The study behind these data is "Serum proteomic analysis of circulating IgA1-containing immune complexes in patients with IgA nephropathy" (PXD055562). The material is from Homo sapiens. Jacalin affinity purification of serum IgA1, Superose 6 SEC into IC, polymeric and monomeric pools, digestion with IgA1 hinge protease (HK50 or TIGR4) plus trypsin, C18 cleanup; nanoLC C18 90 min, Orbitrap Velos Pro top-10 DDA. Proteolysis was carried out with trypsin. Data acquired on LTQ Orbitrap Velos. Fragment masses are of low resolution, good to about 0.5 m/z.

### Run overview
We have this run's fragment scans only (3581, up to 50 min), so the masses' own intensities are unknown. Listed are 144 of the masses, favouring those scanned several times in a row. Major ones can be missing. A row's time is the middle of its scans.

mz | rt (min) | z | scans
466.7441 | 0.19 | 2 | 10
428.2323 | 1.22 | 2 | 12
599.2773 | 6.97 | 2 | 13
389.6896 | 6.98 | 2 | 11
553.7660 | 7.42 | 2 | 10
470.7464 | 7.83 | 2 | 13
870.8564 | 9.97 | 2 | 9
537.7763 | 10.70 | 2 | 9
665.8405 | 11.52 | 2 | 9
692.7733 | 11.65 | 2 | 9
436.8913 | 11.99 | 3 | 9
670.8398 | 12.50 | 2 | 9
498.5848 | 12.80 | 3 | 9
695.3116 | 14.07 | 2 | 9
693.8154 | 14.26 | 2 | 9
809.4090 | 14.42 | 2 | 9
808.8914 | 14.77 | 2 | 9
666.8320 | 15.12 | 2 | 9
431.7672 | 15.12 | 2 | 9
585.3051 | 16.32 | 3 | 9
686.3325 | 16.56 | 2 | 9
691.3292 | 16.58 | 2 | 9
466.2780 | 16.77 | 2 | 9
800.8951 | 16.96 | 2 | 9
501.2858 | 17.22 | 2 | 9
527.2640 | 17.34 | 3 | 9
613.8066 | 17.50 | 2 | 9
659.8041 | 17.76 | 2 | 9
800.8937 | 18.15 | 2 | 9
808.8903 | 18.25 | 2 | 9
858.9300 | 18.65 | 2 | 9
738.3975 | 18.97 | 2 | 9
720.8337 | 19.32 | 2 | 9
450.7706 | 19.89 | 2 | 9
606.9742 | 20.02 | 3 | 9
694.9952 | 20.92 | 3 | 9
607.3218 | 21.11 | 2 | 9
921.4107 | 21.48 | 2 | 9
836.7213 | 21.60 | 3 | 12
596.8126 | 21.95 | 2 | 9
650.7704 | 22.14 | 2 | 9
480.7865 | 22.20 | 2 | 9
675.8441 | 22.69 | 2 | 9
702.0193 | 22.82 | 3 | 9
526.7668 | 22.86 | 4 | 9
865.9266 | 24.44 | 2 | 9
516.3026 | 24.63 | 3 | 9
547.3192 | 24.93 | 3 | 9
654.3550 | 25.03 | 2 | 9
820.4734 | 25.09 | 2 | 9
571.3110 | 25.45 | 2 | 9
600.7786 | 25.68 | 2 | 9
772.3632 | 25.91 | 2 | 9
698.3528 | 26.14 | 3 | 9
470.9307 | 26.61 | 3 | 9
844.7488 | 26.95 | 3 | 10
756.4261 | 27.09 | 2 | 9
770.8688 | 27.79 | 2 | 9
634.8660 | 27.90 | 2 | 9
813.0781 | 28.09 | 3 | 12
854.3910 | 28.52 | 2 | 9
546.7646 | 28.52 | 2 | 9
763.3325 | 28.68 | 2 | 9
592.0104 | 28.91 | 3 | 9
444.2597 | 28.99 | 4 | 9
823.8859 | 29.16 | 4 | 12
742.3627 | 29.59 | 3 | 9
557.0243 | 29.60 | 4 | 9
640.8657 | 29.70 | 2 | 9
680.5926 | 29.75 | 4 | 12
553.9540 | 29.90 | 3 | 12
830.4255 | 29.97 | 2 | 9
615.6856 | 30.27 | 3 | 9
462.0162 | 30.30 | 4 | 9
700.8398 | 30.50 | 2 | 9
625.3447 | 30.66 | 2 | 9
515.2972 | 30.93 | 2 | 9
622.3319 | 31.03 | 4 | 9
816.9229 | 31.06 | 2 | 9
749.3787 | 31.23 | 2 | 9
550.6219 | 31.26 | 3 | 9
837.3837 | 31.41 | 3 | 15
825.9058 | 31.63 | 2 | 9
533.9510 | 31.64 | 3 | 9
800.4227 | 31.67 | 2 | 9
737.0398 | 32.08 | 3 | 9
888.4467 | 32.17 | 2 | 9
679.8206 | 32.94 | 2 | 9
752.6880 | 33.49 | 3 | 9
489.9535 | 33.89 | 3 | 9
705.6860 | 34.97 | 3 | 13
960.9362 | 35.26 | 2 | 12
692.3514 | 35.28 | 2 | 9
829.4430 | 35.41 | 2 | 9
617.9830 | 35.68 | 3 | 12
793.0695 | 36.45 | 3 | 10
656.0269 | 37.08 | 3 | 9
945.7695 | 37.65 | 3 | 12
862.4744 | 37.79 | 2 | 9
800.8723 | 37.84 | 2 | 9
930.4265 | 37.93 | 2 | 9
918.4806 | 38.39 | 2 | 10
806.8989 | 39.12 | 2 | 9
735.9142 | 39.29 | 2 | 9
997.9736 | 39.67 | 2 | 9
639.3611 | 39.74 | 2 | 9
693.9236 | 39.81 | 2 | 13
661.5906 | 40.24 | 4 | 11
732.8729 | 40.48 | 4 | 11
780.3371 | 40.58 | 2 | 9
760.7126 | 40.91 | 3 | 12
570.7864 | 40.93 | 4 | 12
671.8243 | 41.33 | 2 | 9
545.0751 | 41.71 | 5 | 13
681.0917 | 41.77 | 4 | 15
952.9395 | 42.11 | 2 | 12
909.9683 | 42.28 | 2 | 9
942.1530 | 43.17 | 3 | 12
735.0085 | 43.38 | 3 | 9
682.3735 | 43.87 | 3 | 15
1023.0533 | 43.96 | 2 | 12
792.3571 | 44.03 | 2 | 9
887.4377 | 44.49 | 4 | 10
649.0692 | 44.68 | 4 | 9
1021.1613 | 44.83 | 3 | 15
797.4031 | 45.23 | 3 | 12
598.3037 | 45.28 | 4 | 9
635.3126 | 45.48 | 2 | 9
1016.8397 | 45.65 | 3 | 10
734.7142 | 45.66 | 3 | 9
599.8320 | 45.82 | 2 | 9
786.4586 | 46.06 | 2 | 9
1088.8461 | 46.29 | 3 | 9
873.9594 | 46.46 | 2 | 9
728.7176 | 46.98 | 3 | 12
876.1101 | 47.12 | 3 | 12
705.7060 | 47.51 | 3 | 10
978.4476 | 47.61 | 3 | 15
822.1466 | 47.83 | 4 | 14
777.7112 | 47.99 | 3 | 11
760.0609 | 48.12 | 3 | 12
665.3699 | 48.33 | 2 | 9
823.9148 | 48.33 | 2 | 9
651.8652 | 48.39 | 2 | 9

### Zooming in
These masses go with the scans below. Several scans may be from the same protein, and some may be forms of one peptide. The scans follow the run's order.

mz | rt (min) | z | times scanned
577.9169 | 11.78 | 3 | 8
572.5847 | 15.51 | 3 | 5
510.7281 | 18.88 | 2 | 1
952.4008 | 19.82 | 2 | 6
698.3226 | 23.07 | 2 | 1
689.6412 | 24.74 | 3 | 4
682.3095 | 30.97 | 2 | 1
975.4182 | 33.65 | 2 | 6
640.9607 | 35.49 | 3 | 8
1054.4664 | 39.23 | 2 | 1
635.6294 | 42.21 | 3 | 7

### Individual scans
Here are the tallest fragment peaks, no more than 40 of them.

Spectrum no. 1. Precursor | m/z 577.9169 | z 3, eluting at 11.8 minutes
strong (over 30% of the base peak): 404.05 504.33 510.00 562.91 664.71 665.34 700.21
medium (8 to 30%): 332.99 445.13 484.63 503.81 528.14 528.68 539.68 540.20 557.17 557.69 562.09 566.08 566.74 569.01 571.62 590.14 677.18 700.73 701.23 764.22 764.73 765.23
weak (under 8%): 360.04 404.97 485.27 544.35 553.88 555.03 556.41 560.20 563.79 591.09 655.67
Peptide matches: {"TCQAWSSM(ox)TPHSHSR": 0.85}
Source protein: Apolipoprotein(a) (LPA, P08519)
Fragment matches:
- y13+++, 510.00
- y11++, 664.71
- y12++, 700.21
- b4, 404.05
- y10++, 571.62
- y9++, 528.14
- b5, 590.14
- y13++, 764.73
- y8++, 484.63
- b3, 332.99
- b6, 677.18
- b4 M+1, 404.97
- b5 M+1, 591.09
- y11-H2O++, 655.67

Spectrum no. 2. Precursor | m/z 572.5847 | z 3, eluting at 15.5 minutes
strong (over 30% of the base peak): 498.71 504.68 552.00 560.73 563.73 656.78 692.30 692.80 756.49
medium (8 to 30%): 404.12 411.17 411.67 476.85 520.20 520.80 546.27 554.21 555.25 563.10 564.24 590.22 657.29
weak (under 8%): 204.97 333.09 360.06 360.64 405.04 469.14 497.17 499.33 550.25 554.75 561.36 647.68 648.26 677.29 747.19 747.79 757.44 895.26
Against scan 1, the neutral mass is about 16.00 Da lighter. The peaks in common include that scan's b3, b4, b5 and b6. Moved by the same mass, divided by the ion's charge: that scan's y8++ to 476.85, y9++ to 520.20, y10++ to 563.73, y11++ to 656.78, y12++ to 692.30.
Peptide matches: {"TCQAWSSMTPHSHSR": 0.99}
Source protein: Apolipoprotein(a) (LPA, P08519)
Fragment matches:
- y13++, 756.49
- y13+++, 504.68
- y11++, 656.78
- y10++, 563.73
- y12++, 692.30
- b9++, 498.71
- b4, 404.12
- y7++, 411.17
- y9++, 520.20
- b5, 590.22
- y8++, 476.85
- y6++, 360.64
- b8, 895.26
- b3, 333.09
- y10-H2O++, 554.75
- b2, 204.97
- b6, 677.29
- y4-NH3, 469.14
- b4 M+1, 405.04

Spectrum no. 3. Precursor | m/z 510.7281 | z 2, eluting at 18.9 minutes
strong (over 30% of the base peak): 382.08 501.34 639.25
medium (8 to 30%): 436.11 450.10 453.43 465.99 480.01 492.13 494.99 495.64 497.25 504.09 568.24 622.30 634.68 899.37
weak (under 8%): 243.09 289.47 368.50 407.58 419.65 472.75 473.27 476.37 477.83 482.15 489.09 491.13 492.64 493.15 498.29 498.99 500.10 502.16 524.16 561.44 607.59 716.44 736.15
Peptide matches: {"NPDAVAAPYC": 0.99}
Source protein: Apolipoprotein(a) (LPA, P08519)
Fragment matches:
- prec-H2O++, 501.34
- b7, 639.25
- y3, 382.08
- b5, 497.25
- b9, 899.37
- b7-NH3, 622.30
- y4-NH3, 436.11
- b6, 568.24
- y5, 524.16

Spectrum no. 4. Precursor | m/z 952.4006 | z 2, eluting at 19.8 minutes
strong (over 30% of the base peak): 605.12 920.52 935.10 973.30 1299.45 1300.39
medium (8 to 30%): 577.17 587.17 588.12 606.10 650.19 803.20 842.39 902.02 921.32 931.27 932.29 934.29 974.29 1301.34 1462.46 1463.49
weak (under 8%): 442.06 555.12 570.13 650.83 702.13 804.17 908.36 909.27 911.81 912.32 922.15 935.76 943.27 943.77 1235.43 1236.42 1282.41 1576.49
Peptide matches: {"TPENYPNDGLTM(ox)NYCR": 0.99}
Source protein: Apolipoprotein(a) (LPA, P08519)
Fragment matches:
- y11, 1299.45
- y11 M+1, 1300.39
- y8, 973.30
- b5, 605.12
- b8, 931.27
- y8 M+1, 974.29
- y6, 803.20
- b8 M+1, 932.29
- y12, 1462.46
- y15++, 902.02
- b5-H2O, 587.17
- a5, 577.17
- y11++, 650.19
- b5 M+1, 606.10
- prec-H2O++, 943.27
- b4, 442.06
- y4, 555.12
- y6 M+1, 804.17
- y11-NH3, 1282.41
- y13, 1576.49

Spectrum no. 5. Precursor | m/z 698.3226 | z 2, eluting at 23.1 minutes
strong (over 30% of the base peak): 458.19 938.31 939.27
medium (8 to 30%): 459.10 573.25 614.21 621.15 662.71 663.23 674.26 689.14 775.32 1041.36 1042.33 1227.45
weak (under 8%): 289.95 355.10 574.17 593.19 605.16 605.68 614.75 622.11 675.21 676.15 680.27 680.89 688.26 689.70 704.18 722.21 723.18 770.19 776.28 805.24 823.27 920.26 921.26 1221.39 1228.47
Peptide matches: {"APWCYTTDPSVR": 0.99}
Source protein: Apolipoprotein(a) (LPA, P08519)
Fragment matches:
- y4, 458.19
- y8 or b8, 938.31
- y7, 775.32
- y4 M+1, 459.10
- prec-H2O++, 689.14
- y9, 1041.36
- y6, 674.26
- y10++, 614.21
- y11++, 662.71
- b5, 621.15
- y10, 1227.45
- y5, 573.25
- y9 M+1, 1042.33
- y7 M+1, 776.28
- b6, 722.21
- b8-H2O, 920.26
- y10 M+1, 1228.47
- b3, 355.10
- y6 M+1, 675.21
- b7, 823.27
- b7-H2O, 805.24
- y5 M+1, 574.17
- y10-H2O++, 605.16
- b5 M+1, 622.11
- a5, 593.19
- b6-H2O, 704.18
- b6 M+1, 723.18
- b11, 1221.39

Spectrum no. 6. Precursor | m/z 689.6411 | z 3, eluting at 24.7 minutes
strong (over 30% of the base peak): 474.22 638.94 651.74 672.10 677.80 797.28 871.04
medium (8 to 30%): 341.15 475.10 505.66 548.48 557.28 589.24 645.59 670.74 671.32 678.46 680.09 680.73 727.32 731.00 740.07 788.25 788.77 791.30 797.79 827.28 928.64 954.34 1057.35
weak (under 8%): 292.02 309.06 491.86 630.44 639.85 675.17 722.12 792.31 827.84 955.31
Peptide matches: {"NPDSGKQPWCYTTDPCVR": 0.99}
Source protein: Apolipoprotein(a) (LPA, P08519)
Fragment matches:
- y4, 474.22
- y15++, 871.04
- y17+++, 651.74
- b14++, 797.28
- b11++, 638.94
- y16++, 928.64
- y5, 589.24
- y7, 791.30
- b10++, 557.28
- y8, 954.34
- y4 M+1, 475.10
- b12-NH3++ or b12-H2O++, 680.73
- y9, 1057.35
- b13-H2O++, 731.00
- b14-H2O++, 788.25
- y14++, 827.28
- y11++, 670.74
- b7, 727.32
- b13++, 740.07
- b9++, 505.66
- b3-H2O, 309.06
- y8 M+1, 955.31
- y7 M+1, 792.31

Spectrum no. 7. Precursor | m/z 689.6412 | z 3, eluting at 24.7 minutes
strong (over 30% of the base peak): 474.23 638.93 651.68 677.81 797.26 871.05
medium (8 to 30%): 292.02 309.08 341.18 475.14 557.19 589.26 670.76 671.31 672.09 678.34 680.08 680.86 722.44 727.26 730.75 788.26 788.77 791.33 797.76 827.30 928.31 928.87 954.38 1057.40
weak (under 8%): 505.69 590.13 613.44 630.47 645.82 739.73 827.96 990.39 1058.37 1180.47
The same precursor as scan 6 and at about the same time. Shared peaks include scan 6's y7, y8, y9, y11++, y14++, y15++, y16++ and y17+++.
Peptide matches: {"NPDSGKQPWCYTTDPCVR": 0.99}
Source protein: Apolipoprotein(a) (LPA, P08519)
Fragment matches:
- y4, 474.23
- y15++, 871.05
- y17+++, 651.68
- b11++, 638.93
- b14++, 797.26
- y5, 589.26
- y7, 791.33
- y9, 1057.40
- y8, 954.38
- b14-H2O++, 788.26
- y11++, 670.76
- y4 M+1, 475.14
- y16++, 928.31
- b10++, 557.19
- y14++, 827.30
- b7, 727.26
- b3-H2O, 309.08
- b13-H2O++, 730.75
- b9++, 505.69
- y9 M+1, 1058.37
- y5 M+1, 590.13
- b13++, 739.73

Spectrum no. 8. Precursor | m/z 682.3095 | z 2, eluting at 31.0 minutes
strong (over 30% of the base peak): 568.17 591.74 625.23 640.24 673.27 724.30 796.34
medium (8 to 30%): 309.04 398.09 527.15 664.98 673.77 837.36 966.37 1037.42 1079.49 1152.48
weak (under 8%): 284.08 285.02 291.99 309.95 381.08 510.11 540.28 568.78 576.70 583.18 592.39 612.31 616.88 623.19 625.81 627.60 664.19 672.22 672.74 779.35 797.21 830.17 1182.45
Peptide matches: {"NPDAEIRPWCY": 0.99}
Source protein: Apolipoprotein(a) (LPA, P08519)
Fragment matches:
- b7, 796.34
- y4, 568.17
- prec-H2O++, 673.27
- y5, 724.30
- b10++, 591.74
- b6, 640.24
- y10++, 625.23
- y8, 1037.42
- y6, 837.36
- y7, 966.37
- b5, 527.15
- y9, 1152.48
- b9, 1079.49
- b4, 398.09
- b3-H2O, 309.04
- b10, 1182.45
- b5-NH3, 510.11
- b7 M+1, 797.21
- b9++, 540.28
- b6-NH3, 623.19
- b7-NH3, 779.35
- y9++, 576.70
- y2, 285.02
- b4-NH3, 381.08
- a6, 612.31

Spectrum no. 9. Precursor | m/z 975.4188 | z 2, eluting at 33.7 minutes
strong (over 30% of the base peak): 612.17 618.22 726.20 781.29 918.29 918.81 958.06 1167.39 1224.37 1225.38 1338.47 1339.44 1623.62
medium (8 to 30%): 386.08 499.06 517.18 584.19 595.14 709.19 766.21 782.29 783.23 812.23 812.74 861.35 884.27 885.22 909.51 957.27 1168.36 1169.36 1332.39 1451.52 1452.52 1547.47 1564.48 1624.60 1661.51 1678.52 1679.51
Peptide matches: {"NPDGDINGPWCYTMNPR": 0.99}
Source protein: Apolipoprotein(a) (LPA, P08519)
Fragment matches:
- y10, 1224.37
- y11, 1338.47
- y16++, 918.29
- y10 M+1, 1225.38
- y9, 1167.39
- y11 M+1, 1339.44
- y5, 618.22
- y14, 1623.62
- y6, 781.29
- b6, 612.17
- b7, 726.20
- y7, 884.27
- y9 M+1, 1168.36
- y14 M+1, 1624.60
- b15, 1678.52
- y12, 1451.52
- y14++, 812.23
- y3, 386.08
- b15 M+1, 1679.51
- b15-NH3, 1661.51
- b8, 783.23
- b6-NH3, 595.14
- y12 M+1, 1452.52
- y4, 517.18
- b7-NH3, 709.19
- y16-H2O++, 909.51
- b14, 1564.48
- b5, 499.06
- b14-NH3, 1547.47
- y7 M+1, 885.22
- b12, 1332.39
- y6 M+1, 782.29
- b8-NH3, 766.21
- a6 or y9++, 584.19

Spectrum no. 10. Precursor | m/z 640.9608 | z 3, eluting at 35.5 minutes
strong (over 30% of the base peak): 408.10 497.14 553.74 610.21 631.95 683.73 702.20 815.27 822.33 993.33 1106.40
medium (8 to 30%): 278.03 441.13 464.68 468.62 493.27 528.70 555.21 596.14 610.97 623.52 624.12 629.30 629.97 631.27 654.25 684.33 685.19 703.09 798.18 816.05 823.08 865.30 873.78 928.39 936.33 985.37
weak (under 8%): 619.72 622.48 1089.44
Peptide matches: {"TPEYYPNAGLIM(ox)NYCR": 0.99}
Source protein: Apolipoprotein(a) (LPA, P08519)
Fragment matches:
- y5, 702.20
- b11++, 610.21
- y6, 815.27
- b10++, 553.74
- b10, 1106.40
- b9, 993.33
- b12++, 683.73
- y6++, 408.10
- b14++, 822.33
- b9++, 497.14
- y4, 555.21
- y8++, 493.27
- b5, 654.25
- b15++, 873.78
- y5-NH3, 685.19
- b7, 865.30
- y6-NH3, 798.18
- y3, 441.13
- y8, 985.37
- b8++, 468.62
- y2, 278.03
- y5 M+1, 703.09
- y7, 928.39
- y9++, 528.70
- b8, 936.33
- y7++, 464.68
- b10-NH3, 1089.44

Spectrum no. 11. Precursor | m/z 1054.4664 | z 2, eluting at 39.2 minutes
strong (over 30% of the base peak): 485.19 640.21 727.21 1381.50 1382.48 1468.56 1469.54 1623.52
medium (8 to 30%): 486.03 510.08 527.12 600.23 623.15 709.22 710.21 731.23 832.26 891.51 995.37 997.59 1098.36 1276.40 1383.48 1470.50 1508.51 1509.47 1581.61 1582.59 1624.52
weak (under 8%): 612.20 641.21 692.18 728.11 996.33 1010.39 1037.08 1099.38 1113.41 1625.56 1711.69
Peptide matches: {"NPDAEISPWCYTMDPNVR": 0.99}
Source protein: Apolipoprotein(a) (LPA, P08519)
Fragment matches:
- y12, 1468.56
- y11, 1381.50
- y12 M+1, 1469.54
- y11 M+1, 1382.48
- y4, 485.19
- b14, 1623.52
- b7, 727.21
- b6, 640.21
- b14 M+1, 1624.52
- y17++, 997.59
- y13, 1581.61
- y7, 832.26
- b5, 527.12
- y13 M+1, 1582.59
- b6-NH3, 623.15
- b7-NH3, 710.21
- y5, 600.23
- b7-H2O, 709.22
- y15++, 891.51
- y9, 1098.36
- b13, 1508.51
- b13 M+1, 1509.47
- b11, 1276.40
- y8, 995.37
- y6, 731.23
- b5-NH3, 510.08
- y4 M+1, 486.03
- a6, 612.20
- y9 M+1, 1099.38
- b7 M+1, 728.11
- b9, 1010.39
- b6 M+1, 641.21
- y8 M+1, 996.33
- b10, 1113.41

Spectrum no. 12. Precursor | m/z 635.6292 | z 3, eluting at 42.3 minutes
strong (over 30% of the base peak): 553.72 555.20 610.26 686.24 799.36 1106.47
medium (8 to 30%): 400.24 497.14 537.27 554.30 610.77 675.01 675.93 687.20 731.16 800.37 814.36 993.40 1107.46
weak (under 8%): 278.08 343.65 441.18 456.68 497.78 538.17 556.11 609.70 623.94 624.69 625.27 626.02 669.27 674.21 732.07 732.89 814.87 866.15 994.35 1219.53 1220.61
Relative to scan 10, the neutral mass is about 15.99 Da lighter. The peaks in common include scan 10's b9, b9++, b10, b10++, b11++, y2, y3 and y4. Shifted by that mass, divided by the ion's charge: scan 10's b12++ to 675.93, b14++ to 814.36, b15++ to 866.15, y5 to 686.24, y6 to 799.36.
Peptide matches: {"TPEYYPNAGLIMNYCR": 0.90}
Source protein: Apolipoprotein(a) (LPA, P08519)
Fragment matches:
- b11++, 610.26
- y5, 686.24
- b10++, 553.72
- b10, 1106.47
- y4, 555.20
- y6, 799.36
- b12++, 675.93
- y6++, 400.24
- y5 M+1, 687.20
- b9, 993.40
- b14++, 814.36
- b10 M+1, 1107.46
- y6 M+1, 800.37
- y4-H2O, 537.27
- b9++, 497.14
- y3, 441.18
- b11, 1219.53
- b15++, 866.15
- y5-NH3, 669.27
- b9 M+1, 994.35
- y4 M+1, 556.11
- y2, 278.08
- y7++, 456.68
- y5++, 343.65
- b11 M+1, 1220.61

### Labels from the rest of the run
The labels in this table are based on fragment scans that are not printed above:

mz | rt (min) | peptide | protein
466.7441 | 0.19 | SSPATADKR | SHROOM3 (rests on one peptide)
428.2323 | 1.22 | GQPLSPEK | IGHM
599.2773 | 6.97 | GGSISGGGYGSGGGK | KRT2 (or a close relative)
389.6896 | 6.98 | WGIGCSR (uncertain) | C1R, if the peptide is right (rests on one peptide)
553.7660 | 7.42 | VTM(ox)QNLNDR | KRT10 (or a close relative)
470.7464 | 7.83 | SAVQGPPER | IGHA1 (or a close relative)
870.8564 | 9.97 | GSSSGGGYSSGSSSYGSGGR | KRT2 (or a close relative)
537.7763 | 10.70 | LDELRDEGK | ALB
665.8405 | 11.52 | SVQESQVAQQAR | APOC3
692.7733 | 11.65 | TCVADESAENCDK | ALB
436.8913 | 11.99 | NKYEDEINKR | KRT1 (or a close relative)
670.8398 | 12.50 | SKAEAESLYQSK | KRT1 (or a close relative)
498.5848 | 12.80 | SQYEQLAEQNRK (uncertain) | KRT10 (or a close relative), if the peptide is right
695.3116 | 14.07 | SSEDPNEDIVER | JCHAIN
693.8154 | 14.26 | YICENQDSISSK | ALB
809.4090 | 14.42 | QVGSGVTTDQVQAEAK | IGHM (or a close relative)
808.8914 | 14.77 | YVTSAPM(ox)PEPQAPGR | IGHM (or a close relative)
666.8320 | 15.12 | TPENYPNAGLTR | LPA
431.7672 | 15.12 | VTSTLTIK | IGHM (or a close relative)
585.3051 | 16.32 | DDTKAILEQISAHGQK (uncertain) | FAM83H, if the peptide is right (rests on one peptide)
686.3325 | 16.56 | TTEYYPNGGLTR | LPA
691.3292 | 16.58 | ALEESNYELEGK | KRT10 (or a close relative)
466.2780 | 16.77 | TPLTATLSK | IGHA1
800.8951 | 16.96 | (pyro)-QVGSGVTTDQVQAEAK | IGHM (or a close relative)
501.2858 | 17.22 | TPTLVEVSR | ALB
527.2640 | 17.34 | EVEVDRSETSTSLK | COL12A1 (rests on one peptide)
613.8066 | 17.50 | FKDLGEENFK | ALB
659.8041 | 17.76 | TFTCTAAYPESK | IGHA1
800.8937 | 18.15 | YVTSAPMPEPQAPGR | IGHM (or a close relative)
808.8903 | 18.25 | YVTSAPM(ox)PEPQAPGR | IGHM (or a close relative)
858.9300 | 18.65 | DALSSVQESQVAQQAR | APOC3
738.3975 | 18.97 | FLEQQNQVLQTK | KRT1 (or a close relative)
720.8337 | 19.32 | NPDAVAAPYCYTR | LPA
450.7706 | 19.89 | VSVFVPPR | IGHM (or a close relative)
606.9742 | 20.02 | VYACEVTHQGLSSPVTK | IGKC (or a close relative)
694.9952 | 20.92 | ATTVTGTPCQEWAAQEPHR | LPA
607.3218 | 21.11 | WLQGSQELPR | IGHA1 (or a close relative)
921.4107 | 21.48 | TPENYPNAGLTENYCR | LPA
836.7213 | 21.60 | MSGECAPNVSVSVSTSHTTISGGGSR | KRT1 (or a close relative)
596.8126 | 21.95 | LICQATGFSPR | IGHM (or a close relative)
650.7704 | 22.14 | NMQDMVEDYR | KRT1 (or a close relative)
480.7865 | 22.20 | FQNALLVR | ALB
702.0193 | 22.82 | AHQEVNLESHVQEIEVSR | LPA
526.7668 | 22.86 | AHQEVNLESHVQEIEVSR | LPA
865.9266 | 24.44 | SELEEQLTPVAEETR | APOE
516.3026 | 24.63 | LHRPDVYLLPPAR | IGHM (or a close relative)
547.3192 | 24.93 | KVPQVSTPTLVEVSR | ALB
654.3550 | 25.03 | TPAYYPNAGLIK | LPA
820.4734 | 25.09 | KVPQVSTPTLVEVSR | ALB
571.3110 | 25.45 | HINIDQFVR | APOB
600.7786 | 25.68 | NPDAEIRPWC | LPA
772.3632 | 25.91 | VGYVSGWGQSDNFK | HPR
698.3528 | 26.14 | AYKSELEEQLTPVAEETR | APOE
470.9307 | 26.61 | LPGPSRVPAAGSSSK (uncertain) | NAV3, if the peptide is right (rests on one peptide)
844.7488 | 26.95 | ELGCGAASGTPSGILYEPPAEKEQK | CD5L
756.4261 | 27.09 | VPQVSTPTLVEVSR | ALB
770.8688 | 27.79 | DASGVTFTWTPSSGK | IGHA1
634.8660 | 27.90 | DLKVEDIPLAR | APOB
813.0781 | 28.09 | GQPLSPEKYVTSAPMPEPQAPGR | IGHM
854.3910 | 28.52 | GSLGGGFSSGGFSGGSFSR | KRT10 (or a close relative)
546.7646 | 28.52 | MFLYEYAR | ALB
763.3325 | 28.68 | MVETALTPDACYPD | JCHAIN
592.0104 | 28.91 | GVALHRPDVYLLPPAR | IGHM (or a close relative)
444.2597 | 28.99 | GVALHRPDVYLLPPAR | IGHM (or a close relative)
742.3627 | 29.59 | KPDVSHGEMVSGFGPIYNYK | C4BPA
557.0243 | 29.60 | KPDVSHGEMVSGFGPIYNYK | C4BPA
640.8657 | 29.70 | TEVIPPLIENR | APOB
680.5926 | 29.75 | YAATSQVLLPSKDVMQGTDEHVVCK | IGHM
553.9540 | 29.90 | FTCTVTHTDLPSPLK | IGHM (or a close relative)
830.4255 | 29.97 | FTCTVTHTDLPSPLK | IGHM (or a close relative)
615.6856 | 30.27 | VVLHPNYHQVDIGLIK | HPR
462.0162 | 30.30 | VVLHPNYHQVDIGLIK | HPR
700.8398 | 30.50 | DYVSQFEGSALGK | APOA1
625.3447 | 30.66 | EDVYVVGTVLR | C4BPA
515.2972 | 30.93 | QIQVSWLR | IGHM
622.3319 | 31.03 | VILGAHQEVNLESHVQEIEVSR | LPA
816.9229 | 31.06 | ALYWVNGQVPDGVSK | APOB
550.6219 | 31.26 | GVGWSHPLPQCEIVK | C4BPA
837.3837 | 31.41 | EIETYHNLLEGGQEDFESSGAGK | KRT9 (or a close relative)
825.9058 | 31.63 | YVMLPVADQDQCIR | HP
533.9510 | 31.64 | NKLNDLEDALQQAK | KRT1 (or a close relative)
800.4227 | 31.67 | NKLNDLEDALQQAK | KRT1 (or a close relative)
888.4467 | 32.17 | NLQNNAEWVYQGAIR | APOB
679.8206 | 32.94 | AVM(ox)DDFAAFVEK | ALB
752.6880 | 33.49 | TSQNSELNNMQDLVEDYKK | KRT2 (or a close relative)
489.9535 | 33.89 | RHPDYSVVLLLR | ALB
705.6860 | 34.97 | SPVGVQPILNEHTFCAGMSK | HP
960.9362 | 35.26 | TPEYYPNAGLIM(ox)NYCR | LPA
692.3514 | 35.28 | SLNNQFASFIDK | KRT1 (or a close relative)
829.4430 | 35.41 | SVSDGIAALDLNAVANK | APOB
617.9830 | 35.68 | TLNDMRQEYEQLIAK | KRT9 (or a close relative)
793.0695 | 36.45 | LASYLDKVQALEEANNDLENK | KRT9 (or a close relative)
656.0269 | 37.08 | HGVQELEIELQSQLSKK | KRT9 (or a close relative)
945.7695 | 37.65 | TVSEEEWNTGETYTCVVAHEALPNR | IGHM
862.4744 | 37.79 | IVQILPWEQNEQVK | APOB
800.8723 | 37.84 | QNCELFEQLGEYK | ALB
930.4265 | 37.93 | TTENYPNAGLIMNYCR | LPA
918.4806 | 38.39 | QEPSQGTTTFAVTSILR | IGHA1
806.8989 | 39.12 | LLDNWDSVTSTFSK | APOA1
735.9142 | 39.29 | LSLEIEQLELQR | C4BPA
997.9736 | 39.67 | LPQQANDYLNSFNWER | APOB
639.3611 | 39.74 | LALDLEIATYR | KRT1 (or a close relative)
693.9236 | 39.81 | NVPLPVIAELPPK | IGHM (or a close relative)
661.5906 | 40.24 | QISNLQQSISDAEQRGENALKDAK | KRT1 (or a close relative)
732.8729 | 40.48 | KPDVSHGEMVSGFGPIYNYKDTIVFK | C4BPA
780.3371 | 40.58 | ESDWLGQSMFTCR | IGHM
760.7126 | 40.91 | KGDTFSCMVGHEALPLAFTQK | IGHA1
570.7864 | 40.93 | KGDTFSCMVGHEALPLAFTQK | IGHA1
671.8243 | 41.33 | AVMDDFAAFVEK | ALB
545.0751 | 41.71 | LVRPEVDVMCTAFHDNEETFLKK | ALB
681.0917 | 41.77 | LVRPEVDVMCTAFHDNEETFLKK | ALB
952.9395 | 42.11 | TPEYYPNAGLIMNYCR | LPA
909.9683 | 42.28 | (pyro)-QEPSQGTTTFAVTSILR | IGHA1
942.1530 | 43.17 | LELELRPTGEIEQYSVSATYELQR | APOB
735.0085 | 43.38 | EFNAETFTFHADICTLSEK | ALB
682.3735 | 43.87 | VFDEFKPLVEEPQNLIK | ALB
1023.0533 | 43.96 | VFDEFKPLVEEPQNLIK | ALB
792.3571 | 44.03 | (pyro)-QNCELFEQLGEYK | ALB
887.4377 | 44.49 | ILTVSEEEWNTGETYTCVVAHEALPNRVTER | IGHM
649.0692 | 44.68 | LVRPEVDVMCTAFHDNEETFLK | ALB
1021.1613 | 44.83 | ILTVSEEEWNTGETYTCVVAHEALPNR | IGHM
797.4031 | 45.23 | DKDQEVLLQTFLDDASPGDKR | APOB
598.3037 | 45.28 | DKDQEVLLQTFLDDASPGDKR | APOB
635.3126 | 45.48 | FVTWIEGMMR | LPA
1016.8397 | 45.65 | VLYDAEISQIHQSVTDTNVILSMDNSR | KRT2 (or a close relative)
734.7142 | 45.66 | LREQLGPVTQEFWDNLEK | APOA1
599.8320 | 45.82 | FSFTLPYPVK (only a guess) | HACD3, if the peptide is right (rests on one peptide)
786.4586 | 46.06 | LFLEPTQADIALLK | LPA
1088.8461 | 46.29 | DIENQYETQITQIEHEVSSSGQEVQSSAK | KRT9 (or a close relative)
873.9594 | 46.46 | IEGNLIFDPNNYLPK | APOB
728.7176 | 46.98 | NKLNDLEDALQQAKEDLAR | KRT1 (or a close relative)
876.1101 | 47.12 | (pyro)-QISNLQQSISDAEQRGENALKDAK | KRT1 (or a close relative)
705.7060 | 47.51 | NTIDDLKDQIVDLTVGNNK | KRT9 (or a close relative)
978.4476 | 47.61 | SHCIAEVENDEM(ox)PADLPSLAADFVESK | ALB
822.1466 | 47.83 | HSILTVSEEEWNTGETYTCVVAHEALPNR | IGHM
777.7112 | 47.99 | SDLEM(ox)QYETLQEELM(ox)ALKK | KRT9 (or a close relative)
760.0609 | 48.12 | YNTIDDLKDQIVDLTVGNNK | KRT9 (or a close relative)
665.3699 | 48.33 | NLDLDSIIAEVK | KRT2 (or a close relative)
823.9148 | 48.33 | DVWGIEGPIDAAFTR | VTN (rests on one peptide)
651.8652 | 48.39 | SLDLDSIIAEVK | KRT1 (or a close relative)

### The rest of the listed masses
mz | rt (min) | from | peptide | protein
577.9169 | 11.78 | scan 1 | TCQAWSSM(ox)TPHSHSR | LPA
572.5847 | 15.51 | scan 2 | TCQAWSSMTPHSHSR | LPA
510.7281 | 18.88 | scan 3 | NPDAVAAPYC | LPA
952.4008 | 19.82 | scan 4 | TPENYPNDGLTM(ox)NYCR | LPA
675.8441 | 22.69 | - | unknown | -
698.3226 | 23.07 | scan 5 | APWCYTTDPSVR | LPA
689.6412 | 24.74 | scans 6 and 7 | NPDSGKQPWCYTTDPCVR | LPA
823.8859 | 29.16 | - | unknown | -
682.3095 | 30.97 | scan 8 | NPDAEIRPWCY | LPA
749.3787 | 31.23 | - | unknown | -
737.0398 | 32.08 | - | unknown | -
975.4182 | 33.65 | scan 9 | NPDGDINGPWCYTMNPR | LPA
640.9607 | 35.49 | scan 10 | TPEYYPNAGLIM(ox)NYCR | LPA
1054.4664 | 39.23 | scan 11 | NPDAEISPWCYTMDPNVR | LPA
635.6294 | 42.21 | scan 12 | TPEYYPNAGLIMNYCR | LPA

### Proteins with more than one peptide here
- Scans 1, 2, 3, 4, 5, 6, 7, 8, 9, 10, 11 and 12: 9 peptides of Apolipoprotein(a) (LPA, P08519). These scans cover residues 79-88, 162-192, 997-1008, 1105-1115, 1219-1236, 1553-1570, 1651-1666 and 1772-1788 of its 2040 residues.